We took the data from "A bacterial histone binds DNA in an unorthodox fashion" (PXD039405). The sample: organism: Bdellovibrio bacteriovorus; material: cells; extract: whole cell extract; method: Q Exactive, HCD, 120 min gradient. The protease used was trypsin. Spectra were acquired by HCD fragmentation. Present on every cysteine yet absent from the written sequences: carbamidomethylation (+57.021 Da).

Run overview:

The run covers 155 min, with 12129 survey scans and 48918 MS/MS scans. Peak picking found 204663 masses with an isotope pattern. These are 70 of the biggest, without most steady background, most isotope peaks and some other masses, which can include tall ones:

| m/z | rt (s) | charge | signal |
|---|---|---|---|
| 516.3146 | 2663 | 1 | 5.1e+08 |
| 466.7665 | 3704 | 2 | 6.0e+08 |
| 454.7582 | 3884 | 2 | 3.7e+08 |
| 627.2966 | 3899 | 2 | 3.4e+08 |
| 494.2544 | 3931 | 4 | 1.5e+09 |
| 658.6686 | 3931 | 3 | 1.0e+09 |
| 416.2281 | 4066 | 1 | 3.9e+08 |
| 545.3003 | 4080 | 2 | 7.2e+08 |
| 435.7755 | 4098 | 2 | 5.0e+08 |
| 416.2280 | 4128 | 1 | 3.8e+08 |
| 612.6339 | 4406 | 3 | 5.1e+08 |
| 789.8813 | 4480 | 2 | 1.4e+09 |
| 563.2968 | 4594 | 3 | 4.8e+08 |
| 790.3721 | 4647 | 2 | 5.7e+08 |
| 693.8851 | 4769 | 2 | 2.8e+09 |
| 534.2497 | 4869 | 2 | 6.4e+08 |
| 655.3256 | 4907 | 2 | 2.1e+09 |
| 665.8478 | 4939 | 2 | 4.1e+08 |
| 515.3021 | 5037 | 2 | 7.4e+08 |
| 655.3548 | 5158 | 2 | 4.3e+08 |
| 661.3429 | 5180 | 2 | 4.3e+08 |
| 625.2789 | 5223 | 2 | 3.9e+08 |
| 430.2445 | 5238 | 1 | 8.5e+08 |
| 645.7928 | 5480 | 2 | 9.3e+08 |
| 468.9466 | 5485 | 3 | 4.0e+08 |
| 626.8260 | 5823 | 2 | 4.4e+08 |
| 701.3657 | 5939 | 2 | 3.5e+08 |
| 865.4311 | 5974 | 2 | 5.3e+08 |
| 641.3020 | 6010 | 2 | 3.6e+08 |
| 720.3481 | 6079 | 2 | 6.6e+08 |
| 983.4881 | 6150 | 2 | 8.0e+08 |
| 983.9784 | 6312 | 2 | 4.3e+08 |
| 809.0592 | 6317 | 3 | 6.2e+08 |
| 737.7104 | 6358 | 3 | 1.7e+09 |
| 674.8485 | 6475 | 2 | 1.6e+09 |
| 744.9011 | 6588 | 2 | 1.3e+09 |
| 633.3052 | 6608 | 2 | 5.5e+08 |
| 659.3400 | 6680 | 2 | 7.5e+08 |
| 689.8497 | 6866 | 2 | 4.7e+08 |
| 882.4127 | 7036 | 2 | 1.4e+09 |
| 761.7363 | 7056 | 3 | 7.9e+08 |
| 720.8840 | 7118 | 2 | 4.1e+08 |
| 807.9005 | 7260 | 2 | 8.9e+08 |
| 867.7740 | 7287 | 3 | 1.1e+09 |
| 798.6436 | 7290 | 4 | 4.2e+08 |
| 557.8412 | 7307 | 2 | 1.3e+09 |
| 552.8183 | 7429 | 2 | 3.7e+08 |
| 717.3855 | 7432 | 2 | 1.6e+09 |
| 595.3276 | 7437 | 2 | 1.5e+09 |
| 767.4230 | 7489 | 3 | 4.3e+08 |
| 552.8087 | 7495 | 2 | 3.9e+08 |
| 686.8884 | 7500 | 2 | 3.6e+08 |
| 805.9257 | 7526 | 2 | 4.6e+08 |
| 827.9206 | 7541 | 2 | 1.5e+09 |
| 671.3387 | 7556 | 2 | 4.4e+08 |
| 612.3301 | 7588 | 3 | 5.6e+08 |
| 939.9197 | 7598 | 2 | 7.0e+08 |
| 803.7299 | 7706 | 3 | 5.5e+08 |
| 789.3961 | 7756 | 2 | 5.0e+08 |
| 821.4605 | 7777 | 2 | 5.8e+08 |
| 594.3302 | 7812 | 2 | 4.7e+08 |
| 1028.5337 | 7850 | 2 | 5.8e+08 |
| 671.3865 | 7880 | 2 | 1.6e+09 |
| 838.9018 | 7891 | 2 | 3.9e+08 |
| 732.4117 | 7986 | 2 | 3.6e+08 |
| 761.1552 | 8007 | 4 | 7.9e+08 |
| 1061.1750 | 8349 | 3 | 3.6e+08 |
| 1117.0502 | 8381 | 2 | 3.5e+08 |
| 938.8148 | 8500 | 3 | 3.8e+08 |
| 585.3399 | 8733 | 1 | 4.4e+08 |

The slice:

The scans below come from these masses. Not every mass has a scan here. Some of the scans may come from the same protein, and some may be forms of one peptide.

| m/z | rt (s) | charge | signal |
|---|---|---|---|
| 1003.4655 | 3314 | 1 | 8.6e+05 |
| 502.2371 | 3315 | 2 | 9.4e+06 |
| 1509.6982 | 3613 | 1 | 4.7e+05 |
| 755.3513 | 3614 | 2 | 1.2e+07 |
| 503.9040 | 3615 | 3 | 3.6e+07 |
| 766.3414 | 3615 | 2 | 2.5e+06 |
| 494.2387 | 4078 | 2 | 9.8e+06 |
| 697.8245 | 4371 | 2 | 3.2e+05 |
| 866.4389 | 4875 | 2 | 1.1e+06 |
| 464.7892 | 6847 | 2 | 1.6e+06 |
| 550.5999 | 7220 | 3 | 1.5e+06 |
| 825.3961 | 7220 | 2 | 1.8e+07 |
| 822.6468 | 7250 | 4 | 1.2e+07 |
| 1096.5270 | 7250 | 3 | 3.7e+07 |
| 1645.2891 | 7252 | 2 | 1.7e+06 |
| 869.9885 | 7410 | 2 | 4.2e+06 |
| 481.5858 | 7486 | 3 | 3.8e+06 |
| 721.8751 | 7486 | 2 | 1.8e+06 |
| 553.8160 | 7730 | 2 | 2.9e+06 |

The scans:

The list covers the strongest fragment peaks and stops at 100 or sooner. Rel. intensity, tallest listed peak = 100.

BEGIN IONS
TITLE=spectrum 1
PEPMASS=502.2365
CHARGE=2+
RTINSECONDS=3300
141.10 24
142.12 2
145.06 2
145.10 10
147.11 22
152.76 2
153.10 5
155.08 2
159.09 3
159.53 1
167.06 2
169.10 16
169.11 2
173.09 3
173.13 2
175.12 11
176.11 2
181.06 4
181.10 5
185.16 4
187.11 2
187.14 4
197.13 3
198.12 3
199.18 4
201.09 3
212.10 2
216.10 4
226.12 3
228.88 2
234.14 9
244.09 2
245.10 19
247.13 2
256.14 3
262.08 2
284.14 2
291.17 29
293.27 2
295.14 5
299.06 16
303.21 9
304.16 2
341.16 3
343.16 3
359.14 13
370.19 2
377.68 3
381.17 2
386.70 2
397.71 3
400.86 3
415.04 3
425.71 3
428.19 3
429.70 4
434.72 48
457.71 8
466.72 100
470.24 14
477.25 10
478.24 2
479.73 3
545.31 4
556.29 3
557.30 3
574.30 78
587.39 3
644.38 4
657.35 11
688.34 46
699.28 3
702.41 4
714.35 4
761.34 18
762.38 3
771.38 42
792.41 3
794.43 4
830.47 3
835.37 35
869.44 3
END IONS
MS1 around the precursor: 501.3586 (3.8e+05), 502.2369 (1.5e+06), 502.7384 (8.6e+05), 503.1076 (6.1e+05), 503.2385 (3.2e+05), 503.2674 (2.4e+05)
Marked peaks: 147.11 (y1) | 234.14 (y2) | 291.17 (y3) | 477.25 (y4) | 574.30 (y5) | 688.34 (y6) | 835.37 (y7) | 466.72 (y8²⁺) | 169.10 (b2) | 771.38 (y7-CH4SO) | 434.72 (y8-CH4SO²⁺) | 457.71 (y8-H2O²⁺) | 141.10 (a2) | 470.24 (prec-CH4SO²⁺) | 145.06 (GS internal) | 212.10 (NP internal) | 245.10 (PM[+15.9949] internal) | 256.14 (PW-CO internal) | 262.08 (M[+15.9949]N internal) | 284.14 (PW internal) | 341.16 (PWG internal) | 359.14 (PM[+15.9949]N internal) | 428.19 (PWGS internal) | 699.28 (PM[+15.9949]NPWG internal) | 159.09 (imm W)
Suggested sequence: APM[+15.9949]NPWGSK
Estimated probability: 0.99
From: Cytochrome c oxidase subunit 1 (ctaD, Q6MR14)

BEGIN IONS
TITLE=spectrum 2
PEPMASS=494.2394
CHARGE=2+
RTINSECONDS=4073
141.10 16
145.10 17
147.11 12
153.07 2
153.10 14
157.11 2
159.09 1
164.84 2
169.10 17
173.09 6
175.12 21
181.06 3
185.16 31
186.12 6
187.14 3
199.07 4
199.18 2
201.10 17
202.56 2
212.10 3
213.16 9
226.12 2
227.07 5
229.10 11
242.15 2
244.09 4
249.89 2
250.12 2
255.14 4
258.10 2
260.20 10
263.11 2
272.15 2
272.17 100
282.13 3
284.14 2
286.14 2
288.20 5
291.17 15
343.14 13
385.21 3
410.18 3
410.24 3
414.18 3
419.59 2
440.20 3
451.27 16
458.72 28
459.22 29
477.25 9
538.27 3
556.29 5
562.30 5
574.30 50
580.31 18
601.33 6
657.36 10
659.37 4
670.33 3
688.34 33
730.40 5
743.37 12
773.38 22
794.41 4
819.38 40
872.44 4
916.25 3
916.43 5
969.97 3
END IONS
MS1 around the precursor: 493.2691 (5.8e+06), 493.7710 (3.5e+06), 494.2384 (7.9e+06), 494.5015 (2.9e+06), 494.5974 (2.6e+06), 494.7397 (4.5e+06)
Compared with scan 1, the neutral mass is about 15.99 Da lighter. Shared peaks include scan 1's b2, y1, y3, y4, y5 and y6. Moved by the same mass, divided by the ion's charge: that scan's y7 to 819.38, y8²⁺ to 458.72.
Marked peaks: 147.11 (y1) | 291.17 (y3) | 477.25 (y4) | 574.30 (y5) | 688.34 (y6) | 819.38 (y7) | 916.43 (y8) | 458.72 (y8²⁺) | 169.10 (b2) | 414.18 (b4) | 556.29 (y5-H2O) | 670.33 (y6-H2O) | 282.13 (b3-H2O) | 141.10 (a2) | 343.14 (PMN internal) | 440.20 (PMNP internal) | 159.09 (imm W) | 459.22 (y8²⁺ M+1)
Suggested sequence: APMNPWGSK
Estimated probability: 0.99
From: Cytochrome c oxidase subunit 1 (ctaD, Q6MR14)
Probable second peptide in the scan: IVGDLTDPR, 2+, precursor 493.27. Ions: 175.12 (y1) | 213.16 (b2) | 272.17 (y2) | 385.21 (b4) | 601.33 (y5) | 773.38 (y7) | 872.44 (y8)

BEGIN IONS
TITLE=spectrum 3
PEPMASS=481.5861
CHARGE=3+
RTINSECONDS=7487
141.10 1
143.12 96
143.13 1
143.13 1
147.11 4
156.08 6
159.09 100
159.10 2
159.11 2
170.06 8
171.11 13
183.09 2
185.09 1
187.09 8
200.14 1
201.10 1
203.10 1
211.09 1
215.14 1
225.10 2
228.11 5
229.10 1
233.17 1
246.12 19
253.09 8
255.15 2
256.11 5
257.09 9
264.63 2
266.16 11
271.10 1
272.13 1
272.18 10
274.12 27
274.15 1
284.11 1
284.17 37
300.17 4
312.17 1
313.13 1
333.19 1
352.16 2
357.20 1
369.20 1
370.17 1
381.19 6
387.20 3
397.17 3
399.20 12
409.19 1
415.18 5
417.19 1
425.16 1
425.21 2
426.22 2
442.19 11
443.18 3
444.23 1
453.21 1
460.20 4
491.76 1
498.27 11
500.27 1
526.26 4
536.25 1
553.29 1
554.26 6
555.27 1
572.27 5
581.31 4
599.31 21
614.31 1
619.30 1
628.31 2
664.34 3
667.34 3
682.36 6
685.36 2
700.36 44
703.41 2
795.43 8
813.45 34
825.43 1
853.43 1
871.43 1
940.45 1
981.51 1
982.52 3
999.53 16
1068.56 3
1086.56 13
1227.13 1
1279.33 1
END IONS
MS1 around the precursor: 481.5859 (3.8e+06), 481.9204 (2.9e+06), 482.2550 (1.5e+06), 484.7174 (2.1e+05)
Marked peaks: 147.11 (y1) | 284.17 (y2) | 399.20 (y3) | 498.27 (y4) | 599.31 (y5) | 700.36 (y6) | 813.45 (y7) | 999.53 (y8) | 500.27 (y8²⁺) | 1086.56 (y9) | 171.11 (b2) | 357.20 (b3) | 444.23 (b4) | 266.16 (y2-H2O) | 381.19 (y3-H2O) | 581.31 (y5-H2O) | 795.43 (y7-H2O) | 981.51 (y8-H2O) | 491.76 (y8-NH3²⁺) | 1068.56 (y9-H2O) | 628.31 (y10-NH3²⁺) | 426.22 (b4-H2O) | 143.12 (a2) | 185.09 (TT-H2O internal) | 203.10 (TT internal) | 215.14 (LT internal) | 225.10 (DH-CO internal) | 246.12 (WS-CO internal) | 253.09 (DH internal) | 256.11 (WS-H2O internal) | 272.18 (IW-CO internal) | 274.12 (WS internal) | 300.17 (IW internal) | 352.16 (VDH internal) | 387.20 (IWS internal) | 417.19 (TTVD internal) | 442.19 (WSW-H2O internal) | 460.20 (WSW internal) | 159.09 (imm W)
Suggested sequence: GIWSWLTTVDHK
Estimated probability: 0.98
From: Cytochrome c oxidase subunit 1 (ctaD, Q6MR14)

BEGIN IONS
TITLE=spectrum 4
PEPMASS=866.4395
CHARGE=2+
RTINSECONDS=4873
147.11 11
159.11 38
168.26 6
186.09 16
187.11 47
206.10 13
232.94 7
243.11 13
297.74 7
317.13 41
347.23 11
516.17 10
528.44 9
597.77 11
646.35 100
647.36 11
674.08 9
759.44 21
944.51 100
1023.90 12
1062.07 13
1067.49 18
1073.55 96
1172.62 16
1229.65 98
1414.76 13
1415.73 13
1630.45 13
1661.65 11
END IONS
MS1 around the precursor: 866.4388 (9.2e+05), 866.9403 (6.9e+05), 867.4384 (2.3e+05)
Marked peaks: 147.11 (y1) | 347.23 (y3) | 646.35 (y6) | 759.44 (y7) | 944.51 (y9) | 1073.55 (y10) | 1172.62 (y11) | 1229.65 (y12) | 187.11 (b2) | 159.11 (a2) | 186.09 (GQ internal) | 243.11 (NQ internal) | 317.13 (MGQ internal)
Suggested sequence: SVMGQGVEGQIGNQSLK
Estimated probability: 0.99
From: Copper-transporting ATPase copA (copA, Q6ML02)

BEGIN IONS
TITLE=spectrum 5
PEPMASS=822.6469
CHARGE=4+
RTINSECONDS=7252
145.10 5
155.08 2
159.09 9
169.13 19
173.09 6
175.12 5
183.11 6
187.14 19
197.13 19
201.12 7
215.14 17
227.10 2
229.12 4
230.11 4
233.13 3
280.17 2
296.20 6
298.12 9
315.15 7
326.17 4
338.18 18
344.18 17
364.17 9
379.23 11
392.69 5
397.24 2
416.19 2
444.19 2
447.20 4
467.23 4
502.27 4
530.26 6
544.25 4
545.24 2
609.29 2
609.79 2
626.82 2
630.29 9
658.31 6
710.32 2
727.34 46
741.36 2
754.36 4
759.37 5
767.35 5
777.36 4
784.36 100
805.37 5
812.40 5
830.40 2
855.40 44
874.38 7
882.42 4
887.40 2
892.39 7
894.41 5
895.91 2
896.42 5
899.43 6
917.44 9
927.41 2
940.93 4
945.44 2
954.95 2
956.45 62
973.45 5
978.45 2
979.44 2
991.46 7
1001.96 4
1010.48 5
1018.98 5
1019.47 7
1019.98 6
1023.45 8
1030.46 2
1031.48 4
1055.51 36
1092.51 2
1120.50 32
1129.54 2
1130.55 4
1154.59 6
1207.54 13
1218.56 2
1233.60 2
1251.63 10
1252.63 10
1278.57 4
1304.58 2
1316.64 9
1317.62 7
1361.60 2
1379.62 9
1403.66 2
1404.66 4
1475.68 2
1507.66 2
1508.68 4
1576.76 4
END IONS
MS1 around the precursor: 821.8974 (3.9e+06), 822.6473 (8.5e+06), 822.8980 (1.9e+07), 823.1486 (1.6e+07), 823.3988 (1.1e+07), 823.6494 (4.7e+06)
Marked peaks: 175.12 (y1) | 338.18 (y2) | 467.23 (y3) | 630.29 (y4) | 727.34 (y5) | 364.17 (y5²⁺) | 784.36 (y6) | 392.69 (y6²⁺) | 855.40 (y7) | 956.45 (y8) | 1055.51 (y9) | 1154.59 (y10) | 1251.63 (y11) | 215.14 (b2) | 344.18 (b3) | 530.26 (b4) | 658.31 (b5) | 759.37 (b6) | 830.40 (b7) | 917.44 (b8) | 1018.98 (b18²⁺) | 1475.68 (b27²⁺) | 710.32 (y5-NH3) | 767.35 (y6-NH3) | 1031.48 (y18-H2O²⁺) | 197.13 (b2-H2O) | 326.17 (b3-H2O) | 741.36 (b6-H2O) | 812.40 (b7-H2O) | 899.43 (b8-H2O) | 895.91 (b16-H2O²⁺) | 945.44 (b17-H2O²⁺) | 187.14 (a2) | 502.27 (a4) | 145.10 (TA-CO internal) | 155.08 (GP internal) | 173.09 (TA internal) | 183.11 (VT-H2O internal) | 201.12 (VT internal) | 227.10 (EP internal) | 229.12 (VE internal) | 230.11 (QT internal) | 296.20 (PVV internal) | 315.15 (WQ internal) | 397.24 (PVVT internal) | 416.19 (WQT internal) | 444.19 (EWQ internal) | 447.20 (PPHD internal) | 544.25 (PPPHD internal) | 545.24 (EWQT internal) | 159.09 (imm W) | 1252.63 (y11 M+1)
Suggested sequence: TLEWQTASPPPHDNFSVEPVVTAGPYEYR
Estimated probability: 0.99
From: Cytochrome c oxidase subunit 1 (ctaD, Q6MR14)

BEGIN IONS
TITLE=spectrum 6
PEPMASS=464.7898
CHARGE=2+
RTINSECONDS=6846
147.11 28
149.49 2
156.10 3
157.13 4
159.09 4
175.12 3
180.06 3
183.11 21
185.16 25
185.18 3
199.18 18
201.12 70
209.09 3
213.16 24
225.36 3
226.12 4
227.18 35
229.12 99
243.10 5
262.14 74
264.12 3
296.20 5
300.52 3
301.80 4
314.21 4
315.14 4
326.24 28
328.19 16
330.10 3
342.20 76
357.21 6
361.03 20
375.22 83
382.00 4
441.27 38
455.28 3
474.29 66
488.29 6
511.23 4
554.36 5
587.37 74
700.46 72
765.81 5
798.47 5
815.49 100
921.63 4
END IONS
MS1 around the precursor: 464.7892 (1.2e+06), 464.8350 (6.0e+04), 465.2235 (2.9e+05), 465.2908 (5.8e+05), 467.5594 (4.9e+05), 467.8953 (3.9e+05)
Marked peaks: 147.11 (y1) | 262.14 (y2) | 375.22 (y3) | 474.29 (y4) | 587.37 (y5) | 700.46 (y6) | 815.49 (y7) | 229.12 (b2) | 342.20 (b3) | 455.28 (b4) | 554.36 (b5) | 357.21 (y3-H2O) | 798.47 (y7-NH3) | 201.12 (a2) | 314.21 (a3) | 185.16 (LV-CO internal) | 199.18 (IL-CO internal) | 213.16 (LV internal) | 227.18 (IL internal) | 326.24 (ILV internal) | 328.19 (VLD internal) | 441.27 (DILV internal)
Suggested sequence: IDILVLDK
Estimated probability: 0.99
From: Copper-transporting ATPase copA (copA, Q6ML02)

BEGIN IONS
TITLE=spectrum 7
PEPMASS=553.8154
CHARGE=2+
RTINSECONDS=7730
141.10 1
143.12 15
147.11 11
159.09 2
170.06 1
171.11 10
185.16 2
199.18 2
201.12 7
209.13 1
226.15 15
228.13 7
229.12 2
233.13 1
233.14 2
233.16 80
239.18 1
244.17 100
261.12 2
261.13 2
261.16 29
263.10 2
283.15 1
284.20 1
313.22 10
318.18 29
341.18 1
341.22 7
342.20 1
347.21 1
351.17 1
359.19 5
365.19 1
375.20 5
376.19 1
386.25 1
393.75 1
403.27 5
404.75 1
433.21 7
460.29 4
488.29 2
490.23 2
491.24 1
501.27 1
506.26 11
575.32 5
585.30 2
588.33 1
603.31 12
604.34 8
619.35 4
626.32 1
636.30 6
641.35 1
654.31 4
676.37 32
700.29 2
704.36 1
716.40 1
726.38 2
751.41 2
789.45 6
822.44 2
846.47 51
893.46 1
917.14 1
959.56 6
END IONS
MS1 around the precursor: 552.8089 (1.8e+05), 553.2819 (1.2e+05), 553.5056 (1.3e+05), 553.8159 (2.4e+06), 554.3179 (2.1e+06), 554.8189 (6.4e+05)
Marked peaks: 147.11 (y1) | 244.17 (y2) | 359.19 (y3) | 506.26 (y4) | 619.35 (y5) | 676.37 (y6) | 789.45 (y7) | 846.47 (y8) | 959.56 (y9) | 261.16 (b2) | 318.18 (b3) | 488.29 (b5) | 226.15 (y2-H2O) | 341.18 (y3-H2O) | 233.16 (a2) | 460.29 (a5) | 143.12 (LG-CO internal) | 171.11 (LG internal) | 228.13 (GIG internal) | 263.10 (FD internal) | 284.20 (LGI internal) | 341.22 (LGIG internal) | 376.19 (IFD internal) | 433.21 (GIFD internal)
Suggested sequence: FLGIGIFDPK
Estimated probability: 0.99
From: Cytochrome c oxidase subunit 1 (ctaD, Q6MR14)

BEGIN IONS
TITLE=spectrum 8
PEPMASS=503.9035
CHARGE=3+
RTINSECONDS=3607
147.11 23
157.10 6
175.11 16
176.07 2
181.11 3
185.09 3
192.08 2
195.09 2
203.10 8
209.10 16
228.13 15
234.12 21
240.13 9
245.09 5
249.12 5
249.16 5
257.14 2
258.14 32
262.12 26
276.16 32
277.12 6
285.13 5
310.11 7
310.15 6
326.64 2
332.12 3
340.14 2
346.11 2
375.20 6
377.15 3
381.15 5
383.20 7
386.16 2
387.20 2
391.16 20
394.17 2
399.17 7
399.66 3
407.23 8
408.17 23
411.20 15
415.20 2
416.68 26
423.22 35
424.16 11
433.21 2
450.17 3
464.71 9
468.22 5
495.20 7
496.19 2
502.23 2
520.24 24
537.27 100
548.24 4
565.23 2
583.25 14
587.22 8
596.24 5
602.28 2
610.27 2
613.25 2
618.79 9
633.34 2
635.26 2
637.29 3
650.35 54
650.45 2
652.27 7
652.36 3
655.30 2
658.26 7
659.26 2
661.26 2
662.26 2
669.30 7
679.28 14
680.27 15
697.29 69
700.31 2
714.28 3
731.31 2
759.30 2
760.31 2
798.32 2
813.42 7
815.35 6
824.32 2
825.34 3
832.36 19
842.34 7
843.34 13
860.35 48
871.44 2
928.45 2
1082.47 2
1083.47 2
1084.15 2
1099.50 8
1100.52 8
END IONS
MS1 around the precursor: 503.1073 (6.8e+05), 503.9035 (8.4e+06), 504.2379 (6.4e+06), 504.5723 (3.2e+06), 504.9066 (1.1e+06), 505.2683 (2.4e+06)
Marked peaks: 147.11 (y1) | 276.16 (y2) | 423.22 (y3) | 537.27 (y4) | 650.35 (y5) | 813.42 (y6) | 1099.50 (y9) | 618.79 (y10²⁺) | 203.10 (b2) | 411.20 (b4) | 468.22 (b5) | 583.25 (b6) | 697.29 (b7) | 860.35 (b8) | 258.14 (y2-H2O) | 520.24 (y4-NH3) | 1082.47 (y9-NH3) | 610.27 (y10-NH3²⁺) | 185.09 (b2-H2O) | 565.23 (b6-H2O) | 679.28 (b7-H2O) | 680.27 (b7-NH3) | 340.14 (b7-H2O²⁺) | 842.34 (b8-H2O) | 175.11 (a2) | 383.20 (a4) | 669.30 (a7) | 832.36 (a8) | 181.11 (AH-CO internal) | 195.09 (HG internal) | 209.10 (AH internal) | 228.13 (IN internal) | 234.12 (NF-CO internal) | 249.12 (FE-CO internal) | 262.12 (NF internal) | 277.12 (FE internal) | 310.11 (HGD internal) | 310.15 (TAH internal) | 375.20 (INF internal) | 381.15 (AHGD internal) | 391.16 (NFE internal) | 424.16 (HGDN internal) | 1083.47 (y9-NH3 M+1)
Suggested sequence: TTAHGDNYINFEK
Estimated probability: 0.99
From: Cytochrome c oxidase subunit 1 (ctaD, Q6MR14)

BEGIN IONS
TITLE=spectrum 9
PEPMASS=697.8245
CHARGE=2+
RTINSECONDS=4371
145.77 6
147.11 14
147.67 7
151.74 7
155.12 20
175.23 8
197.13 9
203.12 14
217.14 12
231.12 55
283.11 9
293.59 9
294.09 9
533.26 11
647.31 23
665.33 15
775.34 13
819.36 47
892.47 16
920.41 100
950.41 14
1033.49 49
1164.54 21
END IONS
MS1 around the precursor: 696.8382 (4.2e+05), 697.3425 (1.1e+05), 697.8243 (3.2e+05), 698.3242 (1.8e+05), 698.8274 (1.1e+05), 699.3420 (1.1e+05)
Marked peaks: 533.26 (y5) | 647.31 (y6) | 819.36 (y8) | 920.41 (y9) | 1033.49 (y10) | 1164.54 (y11) | 231.12 (b2) | 203.12 (a2)
Suggested sequence: VMMLTGDNEGTAR
Estimated probability: 0.99
From: Copper-transporting ATPase copA (copA, Q6ML02)

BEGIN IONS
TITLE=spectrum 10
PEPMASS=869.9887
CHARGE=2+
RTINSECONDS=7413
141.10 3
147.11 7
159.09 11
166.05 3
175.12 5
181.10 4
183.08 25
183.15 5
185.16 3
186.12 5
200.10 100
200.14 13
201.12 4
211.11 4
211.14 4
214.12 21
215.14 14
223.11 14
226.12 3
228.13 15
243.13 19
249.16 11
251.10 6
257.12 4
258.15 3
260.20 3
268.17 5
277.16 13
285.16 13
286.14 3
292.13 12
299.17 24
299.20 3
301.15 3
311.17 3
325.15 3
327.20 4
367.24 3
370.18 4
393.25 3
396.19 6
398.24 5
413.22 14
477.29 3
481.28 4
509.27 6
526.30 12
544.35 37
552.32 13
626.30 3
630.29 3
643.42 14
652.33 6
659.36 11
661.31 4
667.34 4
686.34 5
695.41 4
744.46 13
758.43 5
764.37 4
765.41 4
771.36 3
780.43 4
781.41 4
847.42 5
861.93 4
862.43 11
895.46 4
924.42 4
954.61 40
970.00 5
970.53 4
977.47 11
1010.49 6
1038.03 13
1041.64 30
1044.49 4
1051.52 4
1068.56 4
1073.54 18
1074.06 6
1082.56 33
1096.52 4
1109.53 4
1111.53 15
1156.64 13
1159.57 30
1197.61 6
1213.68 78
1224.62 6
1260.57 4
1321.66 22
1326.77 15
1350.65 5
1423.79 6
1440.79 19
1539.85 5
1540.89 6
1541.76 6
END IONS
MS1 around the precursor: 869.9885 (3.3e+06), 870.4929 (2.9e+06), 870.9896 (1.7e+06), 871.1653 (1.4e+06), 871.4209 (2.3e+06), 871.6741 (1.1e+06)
Marked peaks: 147.11 (y1) | 260.20 (y2) | 544.35 (y5) | 643.42 (y6) | 744.46 (y7) | 954.61 (y9) | 1041.64 (y10) | 1156.64 (y11) | 1213.68 (y12) | 1326.77 (y13) | 1440.79 (y14) | 1539.85 (y15) | 200.10 (b2) | 299.17 (b3) | 413.22 (b4) | 526.30 (b5) | 1423.79 (y14-NH3) | 183.08 (b2-NH3) | 396.19 (b4-NH3) | 509.27 (b5-NH3) | 183.15 (PL-CO internal) | 186.12 (VN-CO internal) | 200.14 (QV-CO internal) | 201.12 (TV internal) | 211.14 (PL internal) | 214.12 (VN internal) | 215.14 (LT internal) | 228.13 (QV internal) | 258.15 (TVG internal) | 285.16 (NLG internal) | 286.14 (LGD internal) | 327.20 (VNL internal) | 398.24 (GNLI internal)
Suggested sequence: AQVNLGDSPLTVGNLIK
Estimated probability: 0.99
From: Copper-transporting ATPase copA (copA, Q6ML02)

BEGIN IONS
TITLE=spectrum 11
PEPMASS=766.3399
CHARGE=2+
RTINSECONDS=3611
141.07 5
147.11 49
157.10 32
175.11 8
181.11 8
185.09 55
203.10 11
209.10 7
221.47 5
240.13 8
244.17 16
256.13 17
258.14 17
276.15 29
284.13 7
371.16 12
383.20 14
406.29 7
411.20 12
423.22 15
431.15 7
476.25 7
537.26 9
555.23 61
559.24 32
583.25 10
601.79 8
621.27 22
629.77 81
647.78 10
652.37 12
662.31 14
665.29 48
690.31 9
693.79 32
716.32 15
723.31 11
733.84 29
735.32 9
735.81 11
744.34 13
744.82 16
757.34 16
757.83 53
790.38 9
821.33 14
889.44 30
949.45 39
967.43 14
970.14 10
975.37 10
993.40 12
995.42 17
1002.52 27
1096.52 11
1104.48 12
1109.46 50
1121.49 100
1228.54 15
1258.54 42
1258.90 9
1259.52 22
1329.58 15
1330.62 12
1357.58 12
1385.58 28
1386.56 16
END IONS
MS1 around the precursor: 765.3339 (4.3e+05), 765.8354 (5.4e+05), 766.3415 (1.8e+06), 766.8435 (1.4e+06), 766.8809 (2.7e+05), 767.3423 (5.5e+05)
Marked peaks: none made
Suggested sequence: unidentified

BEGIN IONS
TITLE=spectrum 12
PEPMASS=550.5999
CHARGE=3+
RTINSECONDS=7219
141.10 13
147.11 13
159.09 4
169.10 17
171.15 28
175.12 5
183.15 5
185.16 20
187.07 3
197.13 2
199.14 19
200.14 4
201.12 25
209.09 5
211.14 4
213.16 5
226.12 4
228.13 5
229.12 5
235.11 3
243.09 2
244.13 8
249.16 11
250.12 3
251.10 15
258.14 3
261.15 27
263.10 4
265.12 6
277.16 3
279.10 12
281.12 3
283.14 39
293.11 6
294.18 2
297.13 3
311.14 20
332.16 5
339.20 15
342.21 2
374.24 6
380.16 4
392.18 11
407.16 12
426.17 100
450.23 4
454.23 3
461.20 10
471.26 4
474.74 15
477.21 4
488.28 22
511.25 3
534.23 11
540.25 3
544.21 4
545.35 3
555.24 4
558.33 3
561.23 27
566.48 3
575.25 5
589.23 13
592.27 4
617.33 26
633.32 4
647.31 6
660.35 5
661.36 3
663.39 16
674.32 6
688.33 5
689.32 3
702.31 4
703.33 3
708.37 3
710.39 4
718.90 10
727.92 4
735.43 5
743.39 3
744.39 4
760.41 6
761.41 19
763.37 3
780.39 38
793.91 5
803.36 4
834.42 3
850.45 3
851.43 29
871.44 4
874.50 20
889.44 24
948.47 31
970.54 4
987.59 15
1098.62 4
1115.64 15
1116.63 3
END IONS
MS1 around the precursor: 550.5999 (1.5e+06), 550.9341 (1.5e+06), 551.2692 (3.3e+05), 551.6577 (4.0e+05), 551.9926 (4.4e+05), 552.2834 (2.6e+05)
Marked peaks: 147.11 (y1) | 261.15 (y2) | 374.24 (y3) | 488.28 (y4) | 617.33 (y5) | 780.39 (y6) | 851.43 (y7) | 948.47 (y8) | 474.74 (y8²⁺) | 311.14 (b2) | 426.17 (b3) | 589.23 (b4) | 702.31 (b5) | 244.13 (y2-NH3) | 763.37 (y6-NH3) | 283.14 (a2) | 561.23 (a4) | 674.32 (a5) | 332.16 (PAY internal) | 392.18 (DYI internal) | 407.16 (YEN internal) | 461.20 (PAYE internal) | 575.25 (PAYEN internal) | 688.33 (PAYENL internal)
Suggested sequence: YFDYIPAYENLNK
Estimated probability: 0.99
From: Cytochrome c oxidase subunit 1 (ctaD, Q6MR14)

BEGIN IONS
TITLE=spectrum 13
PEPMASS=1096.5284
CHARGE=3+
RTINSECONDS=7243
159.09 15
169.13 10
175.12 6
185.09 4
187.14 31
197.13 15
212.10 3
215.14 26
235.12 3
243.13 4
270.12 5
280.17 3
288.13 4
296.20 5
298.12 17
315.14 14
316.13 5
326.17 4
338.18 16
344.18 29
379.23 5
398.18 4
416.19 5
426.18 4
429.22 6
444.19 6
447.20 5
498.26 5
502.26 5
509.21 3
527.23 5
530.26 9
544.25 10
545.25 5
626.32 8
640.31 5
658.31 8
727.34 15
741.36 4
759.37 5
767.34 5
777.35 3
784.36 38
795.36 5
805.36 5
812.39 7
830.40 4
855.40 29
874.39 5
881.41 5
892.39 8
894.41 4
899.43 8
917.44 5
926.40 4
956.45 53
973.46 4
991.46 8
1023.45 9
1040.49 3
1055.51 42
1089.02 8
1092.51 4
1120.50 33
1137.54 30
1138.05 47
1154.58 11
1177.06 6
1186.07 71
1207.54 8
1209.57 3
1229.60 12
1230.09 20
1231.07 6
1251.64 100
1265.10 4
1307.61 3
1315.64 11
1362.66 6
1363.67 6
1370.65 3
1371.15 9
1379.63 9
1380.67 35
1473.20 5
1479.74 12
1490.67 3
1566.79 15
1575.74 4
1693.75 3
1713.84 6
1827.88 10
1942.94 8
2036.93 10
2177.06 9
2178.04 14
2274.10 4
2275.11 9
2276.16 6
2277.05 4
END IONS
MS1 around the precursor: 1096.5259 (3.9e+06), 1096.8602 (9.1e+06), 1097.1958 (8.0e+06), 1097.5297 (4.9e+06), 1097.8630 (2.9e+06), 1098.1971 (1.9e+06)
The same neutral mass as scan 5, at another charge and at about the same time. Shared peaks include that scan's y2, y5, y6, y7, y8, y9, y10 and y11.
Marked peaks: 175.12 (y1) | 338.18 (y2) | 727.34 (y5) | 784.36 (y6) | 855.40 (y7) | 956.45 (y8) | 1055.51 (y9) | 1154.58 (y10) | 1251.64 (y11) | 626.32 (y11²⁺) | 1380.67 (y12) | 1479.74 (y13) | 1566.79 (y14) | 1713.84 (y15) | 1827.88 (y16) | 1942.94 (y17) | 1040.49 (y18²⁺) | 1089.02 (y19²⁺) | 2274.10 (y20) | 1137.54 (y20²⁺) | 1186.07 (y21²⁺) | 1229.60 (y22²⁺) | 1265.10 (y23²⁺) | 1315.64 (y24²⁺) | 215.14 (b2) | 344.18 (b3) | 530.26 (b4) | 759.37 (b6) | 830.40 (b7) | 917.44 (b8) | 2036.93 (b18) | 767.34 (y6-NH3) | 1362.66 (y12-H2O) | 1177.06 (y21-H2O²⁺) | 1370.65 (y25-H2O²⁺) | 1371.15 (y25-NH3²⁺) | 197.13 (b2-H2O) | 326.17 (b3-H2O) | 640.31 (b5-H2O) | 741.36 (b6-H2O) | 812.39 (b7-H2O) | 899.43 (b8-H2O) | 187.14 (a2) | 502.26 (a4) | 185.09 (SP internal) | 235.12 (PH internal) | 243.13 (LE internal) | 288.13 (EW-CO internal) | 296.20 (PVV internal) | 298.12 (EW-H2O internal) | 315.14 (WQ internal) | 316.13 (EW internal) | 398.18 (WQT-H2O internal) | 416.19 (WQT internal) | 426.18 (EWQ-H2O internal) | 429.22 (PPPH internal) | 444.19 (EWQ internal) | 447.20 (PPHD internal) | 544.25 (PPPHD internal) | 159.09 (imm W) | 1138.05 (y20²⁺ M+1) | 1230.09 (y22²⁺ M+1) | 1363.67 (y12-H2O M+1) | 2275.11 (y20 M+1)
Suggested sequence: TLEWQTASPPPHDNFSVEPVVTAGPYEYR
Estimated probability: 0.99
From: Cytochrome c oxidase subunit 1 (ctaD, Q6MR14)

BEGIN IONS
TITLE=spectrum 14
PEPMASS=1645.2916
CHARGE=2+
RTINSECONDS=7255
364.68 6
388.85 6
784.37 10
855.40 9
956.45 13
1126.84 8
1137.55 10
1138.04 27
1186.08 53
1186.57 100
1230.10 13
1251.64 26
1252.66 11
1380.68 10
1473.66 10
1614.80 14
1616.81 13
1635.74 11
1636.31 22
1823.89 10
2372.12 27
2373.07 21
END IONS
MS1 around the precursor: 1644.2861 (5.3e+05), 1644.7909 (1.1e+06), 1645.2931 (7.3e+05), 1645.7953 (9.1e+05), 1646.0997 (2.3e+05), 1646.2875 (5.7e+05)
Marked peaks: 784.37 (y6) | 855.40 (y7) | 956.45 (y8) | 1251.64 (y11) | 1380.68 (y12) | 1137.55 (y20²⁺) | 1186.08 (y21²⁺) | 1138.04 (y20²⁺ M+1)
Suggested sequence: TLEWQTASPPPHDNFSVEPVVTAGPYEYR picked at isotope +2
Estimated probability: 0.75
Lower-ranked matches: TLEWQTASPPPHDN[+0.9840]FSVEPVVTAGPYEYR picked at isotope +1 [0.15]
The extra dalton could be deamidation or an isotope peak.
From: Cytochrome c oxidase subunit 1 (ctaD, Q6MR14)

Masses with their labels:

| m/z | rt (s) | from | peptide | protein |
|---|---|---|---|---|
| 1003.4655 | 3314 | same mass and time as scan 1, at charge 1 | APM[+15.9949]NPWGSK | ctaD |
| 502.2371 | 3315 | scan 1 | APM[+15.9949]NPWGSK | ctaD |
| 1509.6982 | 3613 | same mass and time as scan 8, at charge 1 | TTAHGDNYINFEK | ctaD |
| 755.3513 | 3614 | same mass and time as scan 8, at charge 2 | TTAHGDNYINFEK | ctaD |
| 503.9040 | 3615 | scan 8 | TTAHGDNYINFEK | ctaD |
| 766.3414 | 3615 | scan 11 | not assigned | - |
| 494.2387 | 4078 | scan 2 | APMNPWGSK | ctaD |
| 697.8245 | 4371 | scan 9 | VMMLTGDNEGTAR | copA |
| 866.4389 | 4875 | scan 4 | SVMGQGVEGQIGNQSLK | copA |
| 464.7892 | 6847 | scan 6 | IDILVLDK | copA |
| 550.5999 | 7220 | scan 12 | YFDYIPAYENLNK | ctaD |
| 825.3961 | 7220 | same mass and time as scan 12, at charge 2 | YFDYIPAYENLNK | ctaD |
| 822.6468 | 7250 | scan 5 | TLEWQTASPPPHDNFSVEPVVTAGPYEYR | ctaD |
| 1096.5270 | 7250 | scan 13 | TLEWQTASPPPHDNFSVEPVVTAGPYEYR | ctaD |
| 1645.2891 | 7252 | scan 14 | TLEWQTASPPPHDNFSVEPVVTAGPYEYR picked at isotope +2 (uncertain) | ctaD |
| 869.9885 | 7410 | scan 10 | AQVNLGDSPLTVGNLIK | copA |
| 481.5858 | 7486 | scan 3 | GIWSWLTTVDHK | ctaD |
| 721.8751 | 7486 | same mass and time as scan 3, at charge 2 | GIWSWLTTVDHK | ctaD |
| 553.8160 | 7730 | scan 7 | FLGIGIFDPK | ctaD |

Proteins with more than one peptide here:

- Scans 1, 2, 3, 5, 7, 8, 12, 13 and 14: 6 peptides of Cytochrome c oxidase subunit 1 (ctaD, Q6MR14). These scans cover residues 4-28, 231-240, 456-468 and 498-535 of its 535 residues.
- Scans 4, 6, 9 and 10: 4 peptides of Copper-transporting ATPase copA (copA, Q6ML02). These scans cover residues 45-61, 417-424, 487-503 and 568-580 of its 724 residues.